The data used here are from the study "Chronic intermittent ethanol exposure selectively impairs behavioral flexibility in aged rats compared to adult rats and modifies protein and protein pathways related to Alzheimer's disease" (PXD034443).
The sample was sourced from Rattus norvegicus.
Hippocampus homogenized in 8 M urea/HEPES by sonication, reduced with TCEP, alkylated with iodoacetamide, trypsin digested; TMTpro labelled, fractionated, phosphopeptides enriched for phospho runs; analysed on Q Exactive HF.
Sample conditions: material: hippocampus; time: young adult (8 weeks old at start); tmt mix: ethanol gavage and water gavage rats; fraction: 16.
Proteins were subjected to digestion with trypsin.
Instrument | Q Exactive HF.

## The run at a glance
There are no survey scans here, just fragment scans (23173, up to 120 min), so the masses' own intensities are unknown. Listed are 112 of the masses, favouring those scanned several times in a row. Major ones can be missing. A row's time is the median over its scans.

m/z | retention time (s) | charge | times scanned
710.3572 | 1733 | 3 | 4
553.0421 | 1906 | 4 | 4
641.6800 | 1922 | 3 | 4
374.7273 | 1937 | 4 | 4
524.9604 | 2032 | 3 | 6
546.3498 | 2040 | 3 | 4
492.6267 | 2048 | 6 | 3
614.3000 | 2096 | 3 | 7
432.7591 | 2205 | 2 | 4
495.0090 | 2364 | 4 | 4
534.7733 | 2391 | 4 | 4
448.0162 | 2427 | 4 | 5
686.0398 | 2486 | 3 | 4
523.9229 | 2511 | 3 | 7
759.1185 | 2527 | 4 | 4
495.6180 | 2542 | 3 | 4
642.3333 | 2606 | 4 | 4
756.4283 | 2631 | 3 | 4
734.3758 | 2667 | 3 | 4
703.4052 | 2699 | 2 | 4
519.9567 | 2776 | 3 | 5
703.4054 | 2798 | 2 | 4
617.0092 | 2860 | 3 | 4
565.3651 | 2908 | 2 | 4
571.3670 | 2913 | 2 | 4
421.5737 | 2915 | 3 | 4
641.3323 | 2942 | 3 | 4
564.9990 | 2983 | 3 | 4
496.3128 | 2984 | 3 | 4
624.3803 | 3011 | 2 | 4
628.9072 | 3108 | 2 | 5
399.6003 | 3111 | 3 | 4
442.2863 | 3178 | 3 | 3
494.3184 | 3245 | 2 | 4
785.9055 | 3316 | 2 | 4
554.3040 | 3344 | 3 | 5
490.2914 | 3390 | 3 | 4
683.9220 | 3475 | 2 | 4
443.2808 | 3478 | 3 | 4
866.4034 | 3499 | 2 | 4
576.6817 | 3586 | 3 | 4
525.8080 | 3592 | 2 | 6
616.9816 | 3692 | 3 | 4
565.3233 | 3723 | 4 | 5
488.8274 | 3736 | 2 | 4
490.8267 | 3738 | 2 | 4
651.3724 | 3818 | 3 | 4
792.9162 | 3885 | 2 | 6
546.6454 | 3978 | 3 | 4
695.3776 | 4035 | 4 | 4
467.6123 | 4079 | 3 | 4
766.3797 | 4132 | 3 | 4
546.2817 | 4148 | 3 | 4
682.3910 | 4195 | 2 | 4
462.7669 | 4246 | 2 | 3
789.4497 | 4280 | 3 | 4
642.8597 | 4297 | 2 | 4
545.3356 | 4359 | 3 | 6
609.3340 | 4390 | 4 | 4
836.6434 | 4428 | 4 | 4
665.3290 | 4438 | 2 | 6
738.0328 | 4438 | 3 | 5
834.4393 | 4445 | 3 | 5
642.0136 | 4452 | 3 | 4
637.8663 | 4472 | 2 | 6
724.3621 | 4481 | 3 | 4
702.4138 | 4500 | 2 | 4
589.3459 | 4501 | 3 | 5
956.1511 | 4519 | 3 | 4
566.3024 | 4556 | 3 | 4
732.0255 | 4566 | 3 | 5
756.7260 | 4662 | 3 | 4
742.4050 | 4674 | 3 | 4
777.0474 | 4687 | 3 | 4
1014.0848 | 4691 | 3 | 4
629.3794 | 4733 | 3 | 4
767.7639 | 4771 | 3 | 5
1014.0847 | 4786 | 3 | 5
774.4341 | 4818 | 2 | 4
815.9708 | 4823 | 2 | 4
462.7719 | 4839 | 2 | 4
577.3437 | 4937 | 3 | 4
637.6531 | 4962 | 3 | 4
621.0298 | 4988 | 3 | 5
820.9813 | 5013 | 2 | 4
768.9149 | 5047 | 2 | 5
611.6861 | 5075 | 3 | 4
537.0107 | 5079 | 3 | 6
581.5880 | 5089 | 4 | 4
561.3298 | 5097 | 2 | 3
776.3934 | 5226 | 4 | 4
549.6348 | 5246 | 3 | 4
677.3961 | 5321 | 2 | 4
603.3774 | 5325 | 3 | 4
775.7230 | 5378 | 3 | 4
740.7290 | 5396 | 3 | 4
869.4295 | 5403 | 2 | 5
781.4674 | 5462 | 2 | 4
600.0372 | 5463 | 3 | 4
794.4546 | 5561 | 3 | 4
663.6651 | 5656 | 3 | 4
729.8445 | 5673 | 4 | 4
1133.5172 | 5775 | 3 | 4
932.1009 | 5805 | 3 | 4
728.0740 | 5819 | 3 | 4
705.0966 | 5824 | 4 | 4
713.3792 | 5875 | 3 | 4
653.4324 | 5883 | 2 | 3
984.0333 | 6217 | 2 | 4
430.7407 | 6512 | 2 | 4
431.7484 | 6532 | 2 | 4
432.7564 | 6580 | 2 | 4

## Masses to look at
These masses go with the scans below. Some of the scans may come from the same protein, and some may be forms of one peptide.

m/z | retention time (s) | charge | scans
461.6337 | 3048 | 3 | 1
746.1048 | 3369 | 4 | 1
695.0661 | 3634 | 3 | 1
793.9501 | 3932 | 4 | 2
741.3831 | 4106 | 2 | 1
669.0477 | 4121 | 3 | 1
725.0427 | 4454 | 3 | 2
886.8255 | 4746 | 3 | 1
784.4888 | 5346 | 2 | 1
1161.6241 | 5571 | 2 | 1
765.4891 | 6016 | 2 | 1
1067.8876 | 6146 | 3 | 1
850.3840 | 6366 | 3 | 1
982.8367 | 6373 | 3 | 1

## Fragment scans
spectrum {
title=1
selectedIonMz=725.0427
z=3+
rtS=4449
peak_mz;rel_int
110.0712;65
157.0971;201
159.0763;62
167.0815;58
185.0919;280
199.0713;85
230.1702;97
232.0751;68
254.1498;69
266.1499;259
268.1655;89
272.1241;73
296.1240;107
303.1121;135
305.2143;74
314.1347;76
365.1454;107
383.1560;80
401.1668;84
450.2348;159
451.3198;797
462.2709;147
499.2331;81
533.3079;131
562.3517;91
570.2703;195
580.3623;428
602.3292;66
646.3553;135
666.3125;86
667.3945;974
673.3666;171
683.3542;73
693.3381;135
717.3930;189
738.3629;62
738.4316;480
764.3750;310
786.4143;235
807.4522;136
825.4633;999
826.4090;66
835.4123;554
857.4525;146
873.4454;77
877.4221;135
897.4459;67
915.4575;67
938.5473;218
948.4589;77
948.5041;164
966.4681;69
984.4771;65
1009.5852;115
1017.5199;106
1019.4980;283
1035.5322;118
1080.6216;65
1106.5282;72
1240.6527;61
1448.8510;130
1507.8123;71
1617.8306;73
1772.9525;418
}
Best match: (ac)-SSPSPPAPVAC(cam)AAISASEK(tmtpro)
How sure: near certain
Protein: Serine/threonine-protein phosphatase 2A 56 kDa regulatory subunit (Ppp2r5a, D3ZDI7)
Peak labels: 451.3198 = y1; 580.3623 = y2; 667.3945 = y3; 738.4316 = y4; 825.4633 = y5; 938.5473 = y6; 1009.5852 = y7; 1080.6216 = y8; 1240.6527 = y9; 1507.8123 = y12; 1772.9525 = y15; 314.1347 = b3; 401.1668 = b4; 666.3125 = b7; 562.3517 = y2-H2O; 807.4522 = y5-H2O; 199.0713 = b2-H2O; 296.1240 = b3-H2O; 383.1560 = b4-H2O; 915.4575 = b10-H2O; 157.0971 = internal SP-CO; 159.0763 = internal SA; 167.0815 = internal SP-H2O; 185.0919 = internal SP; 232.0751 = internal AC(cam); 266.1499 = internal PPA; 268.1655 = internal APV; 272.1241 = internal SPS; 303.1121 = internal AC(cam)A; 450.2348 = internal PSPPA; 462.2709 = internal PPAPV; 499.2331 = internal PVAC(cam)A; 533.3079 = internal PPAPVA; 570.2703 = internal PVAC(cam)AA; 305.2143 = whole tag

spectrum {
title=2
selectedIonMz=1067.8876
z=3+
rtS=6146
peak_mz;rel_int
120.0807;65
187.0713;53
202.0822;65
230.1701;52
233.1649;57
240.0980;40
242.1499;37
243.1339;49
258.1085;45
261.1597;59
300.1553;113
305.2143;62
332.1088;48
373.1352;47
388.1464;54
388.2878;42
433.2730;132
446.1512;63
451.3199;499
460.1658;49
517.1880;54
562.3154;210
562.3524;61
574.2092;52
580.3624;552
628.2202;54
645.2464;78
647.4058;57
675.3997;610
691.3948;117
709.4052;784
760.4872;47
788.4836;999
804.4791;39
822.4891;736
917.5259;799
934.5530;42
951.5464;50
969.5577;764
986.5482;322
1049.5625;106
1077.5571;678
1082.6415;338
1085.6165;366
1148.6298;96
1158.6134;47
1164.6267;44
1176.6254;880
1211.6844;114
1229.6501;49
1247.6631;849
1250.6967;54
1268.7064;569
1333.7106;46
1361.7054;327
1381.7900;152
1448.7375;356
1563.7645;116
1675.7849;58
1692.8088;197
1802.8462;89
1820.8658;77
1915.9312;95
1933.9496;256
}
Best match: (tmtpro)-QELIEC(cam)VANSDEQLGELFLEEK(tmtpro)
How sure: near certain
Protein: Elongation factor G, mitochondrial (Gfm1, Q07803)
Peak labels: 451.3199 = y1; 580.3624 = y2; 709.4052 = y3; 822.4891 = y4; 969.5577 = y5; 1082.6415 = y6; 1211.6844 = y7; 1268.7064 = y8; 1381.7900 = y9; 691.3948 = y9++; 433.2730 = b1; 562.3154 = b2; 675.3997 = b3; 788.4836 = b4; 917.5259 = b5; 1077.5571 = b6; 1176.6254 = b7; 1247.6631 = b8; 1361.7054 = b9; 1448.7375 = b10; 1563.7645 = b11; 1692.8088 = b12; 1820.8658 = b13; 1933.9496 = b14; 562.3524 = y2-H2O; 804.4791 = y4-H2O; 951.5464 = y5-H2O; 1250.6967 = y8-H2O; 1158.6134 = b7-H2O; 1229.6501 = b8-H2O; 1675.7849 = b12-NH3; 1802.8462 = b13-H2O; 1915.9312 = b14-H2O; 647.4058 = a3; 760.4872 = a4; 1049.5625 = a6; 1148.6298 = a7; 1333.7106 = a9; 187.0713 = internal GE; 202.0822 = internal NS; 233.1649 = internal LF-CO; 240.0980 = internal EQ-H2O; 242.1499 = internal QL; 243.1339 = internal EL; 258.1085 = internal EQ; 261.1597 = internal LF; 300.1553 = internal LGE; 332.1088 = internal SDE; 373.1352 = internal DEQ; 388.1464 = internal ANSD; 446.1512 = internal NSDE; 460.1658 = internal SDEQ; 120.0807 = immonium F; 305.2143 = whole tag

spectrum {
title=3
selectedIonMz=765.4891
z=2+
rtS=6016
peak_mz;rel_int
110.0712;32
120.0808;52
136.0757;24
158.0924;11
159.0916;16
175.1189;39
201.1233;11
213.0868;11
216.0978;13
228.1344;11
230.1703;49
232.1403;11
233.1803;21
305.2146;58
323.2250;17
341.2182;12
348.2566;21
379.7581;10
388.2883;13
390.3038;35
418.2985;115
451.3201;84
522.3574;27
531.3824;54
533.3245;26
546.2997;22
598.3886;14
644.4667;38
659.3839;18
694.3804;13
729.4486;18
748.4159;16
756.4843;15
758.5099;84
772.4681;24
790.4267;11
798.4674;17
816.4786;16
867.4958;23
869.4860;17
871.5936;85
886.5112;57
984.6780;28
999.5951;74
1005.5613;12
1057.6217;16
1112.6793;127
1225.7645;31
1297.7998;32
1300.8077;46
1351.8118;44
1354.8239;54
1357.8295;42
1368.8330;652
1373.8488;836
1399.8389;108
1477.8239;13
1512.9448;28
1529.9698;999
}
Best match: (tmtpro)-LLLNLISQVGR
How sure: near certain
Protein: Transformation/transcription domain-associated protein (Trrap, A0ABK0M266)
Peak labels: 175.1189 = y1; 232.1403 = y2; 546.2997 = y5; 659.3839 = y6; 772.4681 = y7; 886.5112 = y8; 999.5951 = y9; 1112.6793 = y10; 418.2985 = b1; 531.3824 = b2; 644.4667 = b3; 758.5099 = b4; 871.5936 = b5; 984.6780 = b6; 158.0924 = y1-NH3; 869.4860 = y8-NH3; 390.3038 = a1; 756.4843 = prec-H2O++; 1529.9698 = prec; 305.2146 = whole tag

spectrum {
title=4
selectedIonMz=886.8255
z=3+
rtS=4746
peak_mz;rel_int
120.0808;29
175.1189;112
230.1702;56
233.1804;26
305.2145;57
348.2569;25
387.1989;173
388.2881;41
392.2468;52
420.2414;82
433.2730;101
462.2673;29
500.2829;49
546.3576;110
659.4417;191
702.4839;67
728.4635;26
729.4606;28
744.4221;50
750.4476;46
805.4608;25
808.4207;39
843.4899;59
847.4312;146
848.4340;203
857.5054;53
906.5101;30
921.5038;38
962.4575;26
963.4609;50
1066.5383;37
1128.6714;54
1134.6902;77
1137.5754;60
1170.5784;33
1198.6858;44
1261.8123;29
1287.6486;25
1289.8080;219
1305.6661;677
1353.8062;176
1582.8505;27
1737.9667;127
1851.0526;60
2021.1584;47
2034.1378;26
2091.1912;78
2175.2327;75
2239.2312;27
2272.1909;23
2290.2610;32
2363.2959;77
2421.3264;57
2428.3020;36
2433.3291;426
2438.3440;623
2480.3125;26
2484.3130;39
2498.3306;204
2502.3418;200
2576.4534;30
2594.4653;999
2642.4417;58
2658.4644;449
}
Best match: (tmtpro)-DM(ox)AGLLK(tmtpro)PAAC(cam)TMLVSSLR
How sure: near certain
Protein: Pyruvate carboxylase, mitochondrial (Pc, P52873)
Peak labels: 175.1189 = y1; 462.2673 = y4; 805.4608 = y7; 906.5101 = y8; 1066.5383 = y9; 1137.5754 = y10; 1305.6661 = y12; 1737.9667 = y13; 1851.0526 = y14; 2021.1584 = y16; 2239.2312 = y18; 420.2414 = b1; 808.4207 = b5; 921.5038 = b6; 1353.8062 = b7; 1287.6486 = y12-H2O; 2175.2327 = y18-CH4SO; 744.4221 = b5-CH4SO; 857.5054 = b6-CH4SO; 1289.8080 = b7-CH4SO; 2034.1378 = b14-CH4SO; 392.2468 = a1; 2658.4644 = prec; 305.2145 = whole tag

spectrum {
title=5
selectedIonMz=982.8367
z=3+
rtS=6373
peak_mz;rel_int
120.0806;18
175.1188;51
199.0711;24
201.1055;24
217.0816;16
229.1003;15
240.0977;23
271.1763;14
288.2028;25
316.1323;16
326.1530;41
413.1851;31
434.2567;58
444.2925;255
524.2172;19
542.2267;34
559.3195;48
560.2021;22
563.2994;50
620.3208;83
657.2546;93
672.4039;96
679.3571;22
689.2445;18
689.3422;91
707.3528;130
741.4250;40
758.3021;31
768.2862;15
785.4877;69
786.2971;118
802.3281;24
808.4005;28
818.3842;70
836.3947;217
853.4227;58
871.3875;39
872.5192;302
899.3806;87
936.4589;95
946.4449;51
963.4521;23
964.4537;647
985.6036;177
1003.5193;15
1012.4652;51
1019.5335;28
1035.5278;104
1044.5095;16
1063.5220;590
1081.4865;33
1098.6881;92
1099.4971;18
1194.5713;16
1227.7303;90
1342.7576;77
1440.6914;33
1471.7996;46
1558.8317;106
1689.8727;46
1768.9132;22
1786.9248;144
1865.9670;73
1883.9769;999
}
Best match: (tmtpro)-EEGSEQVPPMSEDELISIIDGVLR
How sure: near certain
Protein: Multiple coagulation factor deficiency protein 2 homolog (Mcfd2, Q8K5B3)
Peak labels: 175.1188 = y1; 288.2028 = y2; 444.2925 = y4; 559.3195 = y5; 672.4039 = y6; 785.4877 = y7; 872.5192 = y8; 985.6036 = y9; 1098.6881 = y10; 1227.7303 = y11; 1342.7576 = y12; 1471.7996 = y13; 1558.8317 = y14; 1689.8727 = y15; 1786.9248 = y16; 1883.9769 = y17; 434.2567 = b1; 563.2994 = b2; 620.3208 = b3; 707.3528 = b4; 836.3947 = b5; 964.4537 = b6; 1063.5220 = b7; 271.1763 = y2-NH3; 1768.9132 = y16-H2O; 1865.9670 = y17-H2O; 689.3422 = b4-H2O; 818.3842 = b5-H2O; 946.4449 = b6-H2O; 679.3571 = a4; 808.4005 = a5; 936.4589 = a6; 1035.5278 = a7; 199.0711 = internal SE-H2O; 201.1055 = internal PM-CO; 217.0816 = internal SE; 229.1003 = internal PM; 316.1323 = internal PMS; 326.1530 = internal PPM; 413.1851 = internal PPMS; 542.2267 = internal PPMSE; 560.2021 = internal PMSED; 657.2546 = internal PPMSED; 689.2445 = internal PMSEDE

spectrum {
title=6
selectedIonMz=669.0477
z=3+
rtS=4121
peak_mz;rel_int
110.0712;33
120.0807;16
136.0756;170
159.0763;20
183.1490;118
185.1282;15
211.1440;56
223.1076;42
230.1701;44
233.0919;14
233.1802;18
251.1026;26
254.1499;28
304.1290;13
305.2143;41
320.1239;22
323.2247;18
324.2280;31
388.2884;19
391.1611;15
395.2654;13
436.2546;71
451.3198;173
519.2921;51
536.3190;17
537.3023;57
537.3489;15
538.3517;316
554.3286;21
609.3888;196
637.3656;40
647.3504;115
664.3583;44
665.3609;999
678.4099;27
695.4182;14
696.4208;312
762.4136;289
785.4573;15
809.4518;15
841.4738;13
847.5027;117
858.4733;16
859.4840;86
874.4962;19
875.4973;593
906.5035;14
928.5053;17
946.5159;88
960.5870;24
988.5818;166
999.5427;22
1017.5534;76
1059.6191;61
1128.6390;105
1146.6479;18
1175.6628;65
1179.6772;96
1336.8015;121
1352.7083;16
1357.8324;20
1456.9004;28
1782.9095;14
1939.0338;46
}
Best match: (tmtpro)-MTQPLIASYSASK(tmtpro)
How sure: near certain
Protein: 11-beta-hydroxysteroid dehydrogenase 1 (Hsd11b1, P16232)
Peak labels: 451.3198 = y1; 538.3517 = y2; 609.3888 = y3; 696.4208 = y4; 859.4840 = y5; 946.5159 = y6; 1017.5534 = y7; 436.2546 = b1; 537.3023 = b2; 665.3609 = b3; 762.4136 = b4; 875.4973 = b5; 988.5818 = b6; 1059.6191 = b7; 1146.6479 = b8; 678.4099 = y4-H2O; 841.4738 = y5-H2O; 928.5053 = y6-H2O; 999.5427 = y7-H2O; 519.2921 = b2-H2O; 647.3504 = b3-H2O; 858.4733 = b5-NH3; 1128.6390 = b8-H2O; 637.3656 = a3; 847.5027 = a5; 960.5870 = a6; 159.0763 = internal AS; 183.1490 = internal PL-CO; 185.1282 = internal IA; 211.1440 = internal PL; 223.1076 = internal SY-CO; 233.0919 = internal SY-H2O; 251.1026 = internal SY; 324.2280 = internal PLI; 395.2654 = internal PLIA; 136.0756 = immonium Y; 305.2143 = whole tag

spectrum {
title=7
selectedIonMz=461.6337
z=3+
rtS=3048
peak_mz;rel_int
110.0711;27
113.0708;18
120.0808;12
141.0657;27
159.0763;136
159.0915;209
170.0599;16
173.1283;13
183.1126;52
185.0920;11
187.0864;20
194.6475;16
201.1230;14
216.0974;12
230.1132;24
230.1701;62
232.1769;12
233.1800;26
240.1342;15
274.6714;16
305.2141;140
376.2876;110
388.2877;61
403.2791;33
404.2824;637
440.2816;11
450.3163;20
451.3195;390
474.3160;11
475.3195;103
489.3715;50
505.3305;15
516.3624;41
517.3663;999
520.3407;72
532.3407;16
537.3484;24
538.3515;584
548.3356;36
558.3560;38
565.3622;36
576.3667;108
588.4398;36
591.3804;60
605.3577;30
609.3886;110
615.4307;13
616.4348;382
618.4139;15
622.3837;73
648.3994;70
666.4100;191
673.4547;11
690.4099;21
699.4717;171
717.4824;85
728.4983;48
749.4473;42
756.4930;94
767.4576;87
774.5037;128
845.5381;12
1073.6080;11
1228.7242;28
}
Best match: (tmtpro)-VIVTGASK(tmtpro)
How sure: near certain
Protein: 11-beta-hydroxysteroid dehydrogenase 1 (Hsd11b1, P16232)
Peak labels: 451.3195 = y1; 538.3515 = y2; 609.3886 = y3; 666.4100 = y4; 767.4576 = y5; 404.2824 = b1; 517.3663 = b2; 616.4348 = b3; 717.4824 = b4; 774.5037 = b5; 845.5381 = b6; 520.3407 = y2-H2O; 591.3804 = y3-H2O; 648.3994 = y4-H2O; 749.4473 = y5-H2O; 699.4717 = b4-H2O; 756.4930 = b5-H2O; 376.2876 = a1; 489.3715 = a2; 588.4398 = a3; 141.0657 = internal TG-H2O; 159.0763 = internal TG; 173.1283 = internal VT-CO; 183.1126 = internal VT-H2O; 201.1230 = internal VT; 216.0974 = internal GAS; 230.1132 = internal TGA; 305.2141 = whole tag

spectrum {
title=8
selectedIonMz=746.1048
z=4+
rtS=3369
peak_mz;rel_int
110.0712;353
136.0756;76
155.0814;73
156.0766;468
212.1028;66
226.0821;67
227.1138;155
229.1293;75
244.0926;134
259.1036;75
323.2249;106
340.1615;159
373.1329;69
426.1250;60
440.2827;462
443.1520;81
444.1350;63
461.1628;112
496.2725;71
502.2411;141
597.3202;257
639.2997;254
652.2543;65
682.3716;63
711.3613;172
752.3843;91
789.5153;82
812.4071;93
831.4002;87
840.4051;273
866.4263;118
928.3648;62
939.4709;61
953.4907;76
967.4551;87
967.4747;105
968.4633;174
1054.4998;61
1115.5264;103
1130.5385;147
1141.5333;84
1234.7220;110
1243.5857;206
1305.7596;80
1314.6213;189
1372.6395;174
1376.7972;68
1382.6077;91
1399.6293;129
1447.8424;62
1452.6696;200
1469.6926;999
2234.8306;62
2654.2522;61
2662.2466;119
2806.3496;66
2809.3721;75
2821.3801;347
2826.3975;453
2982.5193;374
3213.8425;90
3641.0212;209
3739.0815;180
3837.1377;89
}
Best match: (tmtpro)-SGNSDVYENEIPGGQYTNLHFQAH
How sure: very likely
Protein: Pyruvate carboxylase, mitochondrial (Pc, P52873)
Peak labels: 156.0766 = y1; 227.1138 = y2; 502.2411 = y4; 639.2997 = y5; 752.3843 = y6; 866.4263 = y7; 967.4747 = y8; 1130.5385 = y9; 1372.6395 = y12; 1469.6926 = y13; 1399.6293 = b10; 1452.6696 = y13-NH3; 1382.6077 = b10-NH3; 212.1028 = internal PGG; 259.1036 = internal GNS; 340.1615 = internal PGGQ; 373.1329 = internal ENE; 110.0712 = immonium H; 136.0756 = immonium Y

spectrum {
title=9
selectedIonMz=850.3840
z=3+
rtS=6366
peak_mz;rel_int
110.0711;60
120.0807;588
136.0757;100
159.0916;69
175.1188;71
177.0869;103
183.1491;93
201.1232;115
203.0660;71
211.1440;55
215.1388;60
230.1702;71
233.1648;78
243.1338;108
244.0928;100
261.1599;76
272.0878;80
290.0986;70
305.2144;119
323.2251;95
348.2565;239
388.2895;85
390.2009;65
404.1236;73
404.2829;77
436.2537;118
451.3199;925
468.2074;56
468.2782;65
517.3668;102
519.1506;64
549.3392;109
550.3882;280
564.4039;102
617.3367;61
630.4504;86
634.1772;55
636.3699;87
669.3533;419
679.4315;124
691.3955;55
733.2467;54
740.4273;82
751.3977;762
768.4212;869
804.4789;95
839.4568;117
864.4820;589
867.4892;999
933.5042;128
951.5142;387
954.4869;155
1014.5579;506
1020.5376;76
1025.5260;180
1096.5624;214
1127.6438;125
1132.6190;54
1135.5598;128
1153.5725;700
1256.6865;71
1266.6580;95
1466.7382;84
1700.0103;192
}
Best match: (tmtpro)-MISDISSDIEALGC(cam)SMDQDSA
How sure: near certain
Protein: CCM2 scaffold protein (Ccm2, A0A8I5ZT10)
Peak labels: 177.0869 = y2; 436.2537 = b1; 549.3392 = b2; 636.3699 = b3; 751.3977 = b4; 864.4820 = b5; 951.5142 = b6; 1153.5725 = b8; 1266.6580 = b9; 1466.7382 = b11; 933.5042 = b6-H2O; 1020.5376 = b7-H2O; 1135.5598 = b8-H2O; 272.0878 = internal SSD-H2O; 290.0986 = internal SSD; 305.2144 = whole tag

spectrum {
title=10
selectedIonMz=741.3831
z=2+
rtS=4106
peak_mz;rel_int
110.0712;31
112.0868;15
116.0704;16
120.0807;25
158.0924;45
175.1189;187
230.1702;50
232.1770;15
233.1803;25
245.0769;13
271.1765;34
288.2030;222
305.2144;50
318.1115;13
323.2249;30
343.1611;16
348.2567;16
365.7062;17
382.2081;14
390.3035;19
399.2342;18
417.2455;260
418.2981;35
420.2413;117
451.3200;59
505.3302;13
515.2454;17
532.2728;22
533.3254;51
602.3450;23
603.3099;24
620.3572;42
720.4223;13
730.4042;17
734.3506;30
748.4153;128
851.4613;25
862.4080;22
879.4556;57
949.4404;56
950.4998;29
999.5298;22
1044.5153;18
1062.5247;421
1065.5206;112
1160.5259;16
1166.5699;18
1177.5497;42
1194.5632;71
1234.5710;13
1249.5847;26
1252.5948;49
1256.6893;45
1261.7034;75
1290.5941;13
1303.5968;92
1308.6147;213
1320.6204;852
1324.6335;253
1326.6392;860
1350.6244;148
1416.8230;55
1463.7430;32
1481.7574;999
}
Best match: (tmtpro)-DLSQMADELR
How sure: near certain
Protein: N-terminal amino-acid N(alpha)-acetyltransferase NatA (Txnl4a, A0A0G2K7P4)
Peak labels: 175.1189 = y1; 288.2030 = y2; 417.2455 = y3; 532.2728 = y4; 603.3099 = y5; 734.3506 = y6; 862.4080 = y7; 949.4404 = y8; 1062.5247 = y9; 420.2413 = b1; 533.3254 = b2; 620.3572 = b3; 748.4153 = b4; 879.4556 = b5; 950.4998 = b6; 1065.5206 = b7; 1194.5632 = b8; 158.0924 = y1-NH3; 271.1765 = y2-NH3; 399.2342 = y3-H2O; 515.2454 = y4-NH3; 1044.5153 = y9-H2O; 602.3450 = b3-H2O; 730.4042 = b4-H2O; 505.3302 = a2; 720.4223 = a4; 851.4613 = a5; 1166.5699 = a8; 1481.7574 = prec; 318.1115 = internal MAD; 112.0868 = immonium R-NH3; 305.2144 = whole tag

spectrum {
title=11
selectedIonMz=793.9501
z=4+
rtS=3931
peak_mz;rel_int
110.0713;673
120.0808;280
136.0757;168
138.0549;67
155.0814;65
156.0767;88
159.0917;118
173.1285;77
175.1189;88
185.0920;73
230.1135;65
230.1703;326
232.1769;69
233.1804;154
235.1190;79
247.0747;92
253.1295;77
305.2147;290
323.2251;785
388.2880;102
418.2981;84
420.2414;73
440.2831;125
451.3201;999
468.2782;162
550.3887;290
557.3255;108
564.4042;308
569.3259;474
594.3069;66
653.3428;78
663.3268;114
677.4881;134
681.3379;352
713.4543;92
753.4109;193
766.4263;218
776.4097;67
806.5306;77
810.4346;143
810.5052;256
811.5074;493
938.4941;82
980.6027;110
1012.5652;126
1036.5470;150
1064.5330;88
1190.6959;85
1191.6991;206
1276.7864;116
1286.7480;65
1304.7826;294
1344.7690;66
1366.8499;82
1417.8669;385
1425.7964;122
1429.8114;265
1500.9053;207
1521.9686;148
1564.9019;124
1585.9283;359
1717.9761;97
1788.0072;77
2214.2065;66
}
Best match: not identified

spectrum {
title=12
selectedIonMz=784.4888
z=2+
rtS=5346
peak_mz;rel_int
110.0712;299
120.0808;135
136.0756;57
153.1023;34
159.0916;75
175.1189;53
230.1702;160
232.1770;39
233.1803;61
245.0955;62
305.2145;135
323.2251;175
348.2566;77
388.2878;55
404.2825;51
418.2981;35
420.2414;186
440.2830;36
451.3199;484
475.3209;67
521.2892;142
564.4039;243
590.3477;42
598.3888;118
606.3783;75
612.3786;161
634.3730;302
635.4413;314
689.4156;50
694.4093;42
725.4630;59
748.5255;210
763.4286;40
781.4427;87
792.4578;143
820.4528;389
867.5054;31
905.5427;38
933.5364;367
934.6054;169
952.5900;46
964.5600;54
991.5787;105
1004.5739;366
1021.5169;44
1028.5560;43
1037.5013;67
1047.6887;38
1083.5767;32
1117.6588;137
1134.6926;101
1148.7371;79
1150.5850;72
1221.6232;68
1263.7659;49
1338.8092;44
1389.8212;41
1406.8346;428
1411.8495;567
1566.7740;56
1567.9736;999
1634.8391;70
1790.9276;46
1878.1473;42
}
Best match: (tmtpro)-DTLWLALK(tmtpro)
How sure: near certain
Protein: Protein dispatched homolog 2 (Disp2, D3ZBZ6)
Peak labels: 451.3199 = y1; 564.4039 = y2; 635.4413 = y3; 748.5255 = y4; 934.6054 = y5; 1047.6887 = y6; 1148.7371 = y7; 420.2414 = b1; 521.2892 = b2; 634.3730 = b3; 820.4528 = b4; 933.5364 = b5; 1004.5739 = b6; 1117.6588 = b7; 606.3783 = a3; 792.4578 = a4; 905.5427 = a5; 1567.9736 = prec; 159.0916 = immonium W; 305.2145 = whole tag
Looks chimeric with: (tmtpro)-ELFSPLHALNFGIGGDTTR, 3+, precursor 783.76. Ions: 175.1189 = y1; 694.4093 = b3; 781.4427 = b4; 991.5787 = b6; 1037.5013 = y10; 1150.5850 = y11; 1221.6232 = y12

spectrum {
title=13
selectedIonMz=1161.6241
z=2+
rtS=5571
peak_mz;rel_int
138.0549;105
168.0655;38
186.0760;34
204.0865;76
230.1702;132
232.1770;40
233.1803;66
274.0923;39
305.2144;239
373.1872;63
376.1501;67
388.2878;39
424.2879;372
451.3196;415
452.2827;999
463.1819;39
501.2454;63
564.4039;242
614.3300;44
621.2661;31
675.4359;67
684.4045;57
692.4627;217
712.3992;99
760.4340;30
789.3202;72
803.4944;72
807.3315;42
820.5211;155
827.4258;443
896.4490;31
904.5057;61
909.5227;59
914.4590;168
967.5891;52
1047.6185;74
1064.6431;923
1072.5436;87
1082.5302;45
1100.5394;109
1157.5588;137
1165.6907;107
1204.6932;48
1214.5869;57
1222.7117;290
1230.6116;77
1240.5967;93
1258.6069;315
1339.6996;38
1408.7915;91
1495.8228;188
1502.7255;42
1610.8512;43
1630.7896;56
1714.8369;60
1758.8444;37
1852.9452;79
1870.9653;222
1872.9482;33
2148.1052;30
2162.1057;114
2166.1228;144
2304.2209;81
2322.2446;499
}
Best match: (tmtpro)-FPYDSWGTPFQQLK(tmtpro)
How sure: near certain
Protein: mitogen-activated protein kinase kinase (Map2k6, A0ABK0M3C5)
Peak labels: 451.3196 = y1; 564.4039 = y2; 692.4627 = y3; 820.5211 = y4; 967.5891 = y5; 1064.6431 = y6; 1165.6907 = y7; 1222.7117 = y8; 1408.7915 = y9; 1495.8228 = y10; 1610.8512 = y11; 1870.9653 = y13; 452.2827 = b1; 712.3992 = b3; 827.4258 = b4; 914.4590 = b5; 1100.5394 = b6; 1157.5588 = b7; 1258.6069 = b8; 1502.7255 = b10; 1630.7896 = b11; 1758.8444 = b12; 675.4359 = y3-NH3; 803.4944 = y4-NH3; 1047.6185 = y6-NH3; 1204.6932 = y8-H2O; 1852.9452 = y13-H2O; 896.4490 = b5-H2O; 1082.5302 = b6-H2O; 1240.5967 = b8-H2O; 424.2879 = a1; 684.4045 = a3; 1072.5436 = a6; 1230.6116 = a8; 2322.2446 = prec; 373.1872 = internal PFQ; 376.1501 = internal PYD; 463.1819 = internal PYDS; 501.2454 = internal PFQQ; 614.3300 = internal PFQQL; 305.2144 = whole tag

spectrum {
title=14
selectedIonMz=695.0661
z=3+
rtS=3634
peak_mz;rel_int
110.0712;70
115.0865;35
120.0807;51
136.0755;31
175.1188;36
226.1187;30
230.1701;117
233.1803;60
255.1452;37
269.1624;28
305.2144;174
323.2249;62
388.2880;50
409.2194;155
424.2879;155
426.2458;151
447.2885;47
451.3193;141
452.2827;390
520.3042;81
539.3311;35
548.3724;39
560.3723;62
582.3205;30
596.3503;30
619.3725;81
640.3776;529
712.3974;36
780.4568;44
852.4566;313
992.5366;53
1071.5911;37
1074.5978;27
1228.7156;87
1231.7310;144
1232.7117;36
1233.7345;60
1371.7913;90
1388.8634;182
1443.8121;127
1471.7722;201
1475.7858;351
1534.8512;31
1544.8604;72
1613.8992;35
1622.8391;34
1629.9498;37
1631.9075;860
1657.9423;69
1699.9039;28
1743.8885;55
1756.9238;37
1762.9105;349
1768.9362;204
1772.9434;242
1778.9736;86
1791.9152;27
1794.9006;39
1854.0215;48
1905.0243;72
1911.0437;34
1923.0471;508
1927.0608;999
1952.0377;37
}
Best match: (tmtpro)-FPYSK(tmtpro)PDTLPGPR
How sure: near certain
Protein: Actin-binding LIM protein 2 (Ablim2, Q6KC51)
Peak labels: 175.1188 = y1; 426.2458 = y4; 539.3311 = y5; 640.3776 = y6; 852.4566 = y8; 1371.7913 = y10; 1534.8512 = y11; 1631.9075 = y12; 452.2827 = b1; 712.3974 = b3; 1231.7310 = b5; 1443.8121 = b7; 1544.8604 = b8; 1657.9423 = b9; 255.1452 = y2-NH3; 409.2194 = y4-NH3; 1613.8992 = y12-H2O; 424.2879 = a1; 1629.9498 = a9; 780.4568 = internal PYSK(tmtpro); 992.5366 = internal PYSK(tmtpro)PD; 120.0807 = immonium F; 136.0755 = immonium Y; 305.2144 = whole tag

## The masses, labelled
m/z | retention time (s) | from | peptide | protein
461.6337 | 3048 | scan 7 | (tmtpro)-VIVTGASK(tmtpro) | Hsd11b1
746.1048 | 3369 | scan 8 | (tmtpro)-SGNSDVYENEIPGGQYTNLHFQAH | Pc
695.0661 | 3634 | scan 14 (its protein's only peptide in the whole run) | (tmtpro)-FPYSK(tmtpro)PDTLPGPR | Ablim2 (rests on one peptide)
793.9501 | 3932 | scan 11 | not assigned | -
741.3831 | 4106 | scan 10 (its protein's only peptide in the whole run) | (tmtpro)-DLSQMADELR | Txnl4a (rests on one peptide)
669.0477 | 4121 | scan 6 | (tmtpro)-MTQPLIASYSASK(tmtpro) | Hsd11b1
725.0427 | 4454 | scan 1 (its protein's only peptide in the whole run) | (ac)-SSPSPPAPVAC(cam)AAISASEK(tmtpro) | Ppp2r5a (rests on one peptide)
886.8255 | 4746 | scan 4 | (tmtpro)-DM(ox)AGLLK(tmtpro)PAAC(cam)TMLVSSLR | Pc
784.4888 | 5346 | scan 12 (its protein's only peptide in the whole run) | (tmtpro)-DTLWLALK(tmtpro) | Disp2 (rests on one peptide)
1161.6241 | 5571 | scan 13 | (tmtpro)-FPYDSWGTPFQQLK(tmtpro) | Map2k6
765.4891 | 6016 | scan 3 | (tmtpro)-LLLNLISQVGR | Trrap
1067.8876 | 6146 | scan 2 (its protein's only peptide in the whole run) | (tmtpro)-QELIEC(cam)VANSDEQLGELFLEEK(tmtpro) | Gfm1 (rests on one peptide)
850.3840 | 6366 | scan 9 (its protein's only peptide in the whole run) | (tmtpro)-MISDISSDIEALGC(cam)SMDQDSA | Ccm2 (rests on one peptide)
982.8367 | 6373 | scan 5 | (tmtpro)-EEGSEQVPPMSEDELISIIDGVLR | Mcfd2

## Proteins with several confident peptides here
- Scans 4 and 8: 2 peptides of Pyruvate carboxylase, mitochondrial (Pc, P52873). These scans cover residues 742-760 and 856-879 of its 1178 residues.
- Scans 6 and 7: 2 peptides of 11-beta-hydroxysteroid dehydrogenase 1 (Hsd11b1, P16232). These scans cover residues 33-40 and 171-183 of its 288 residues.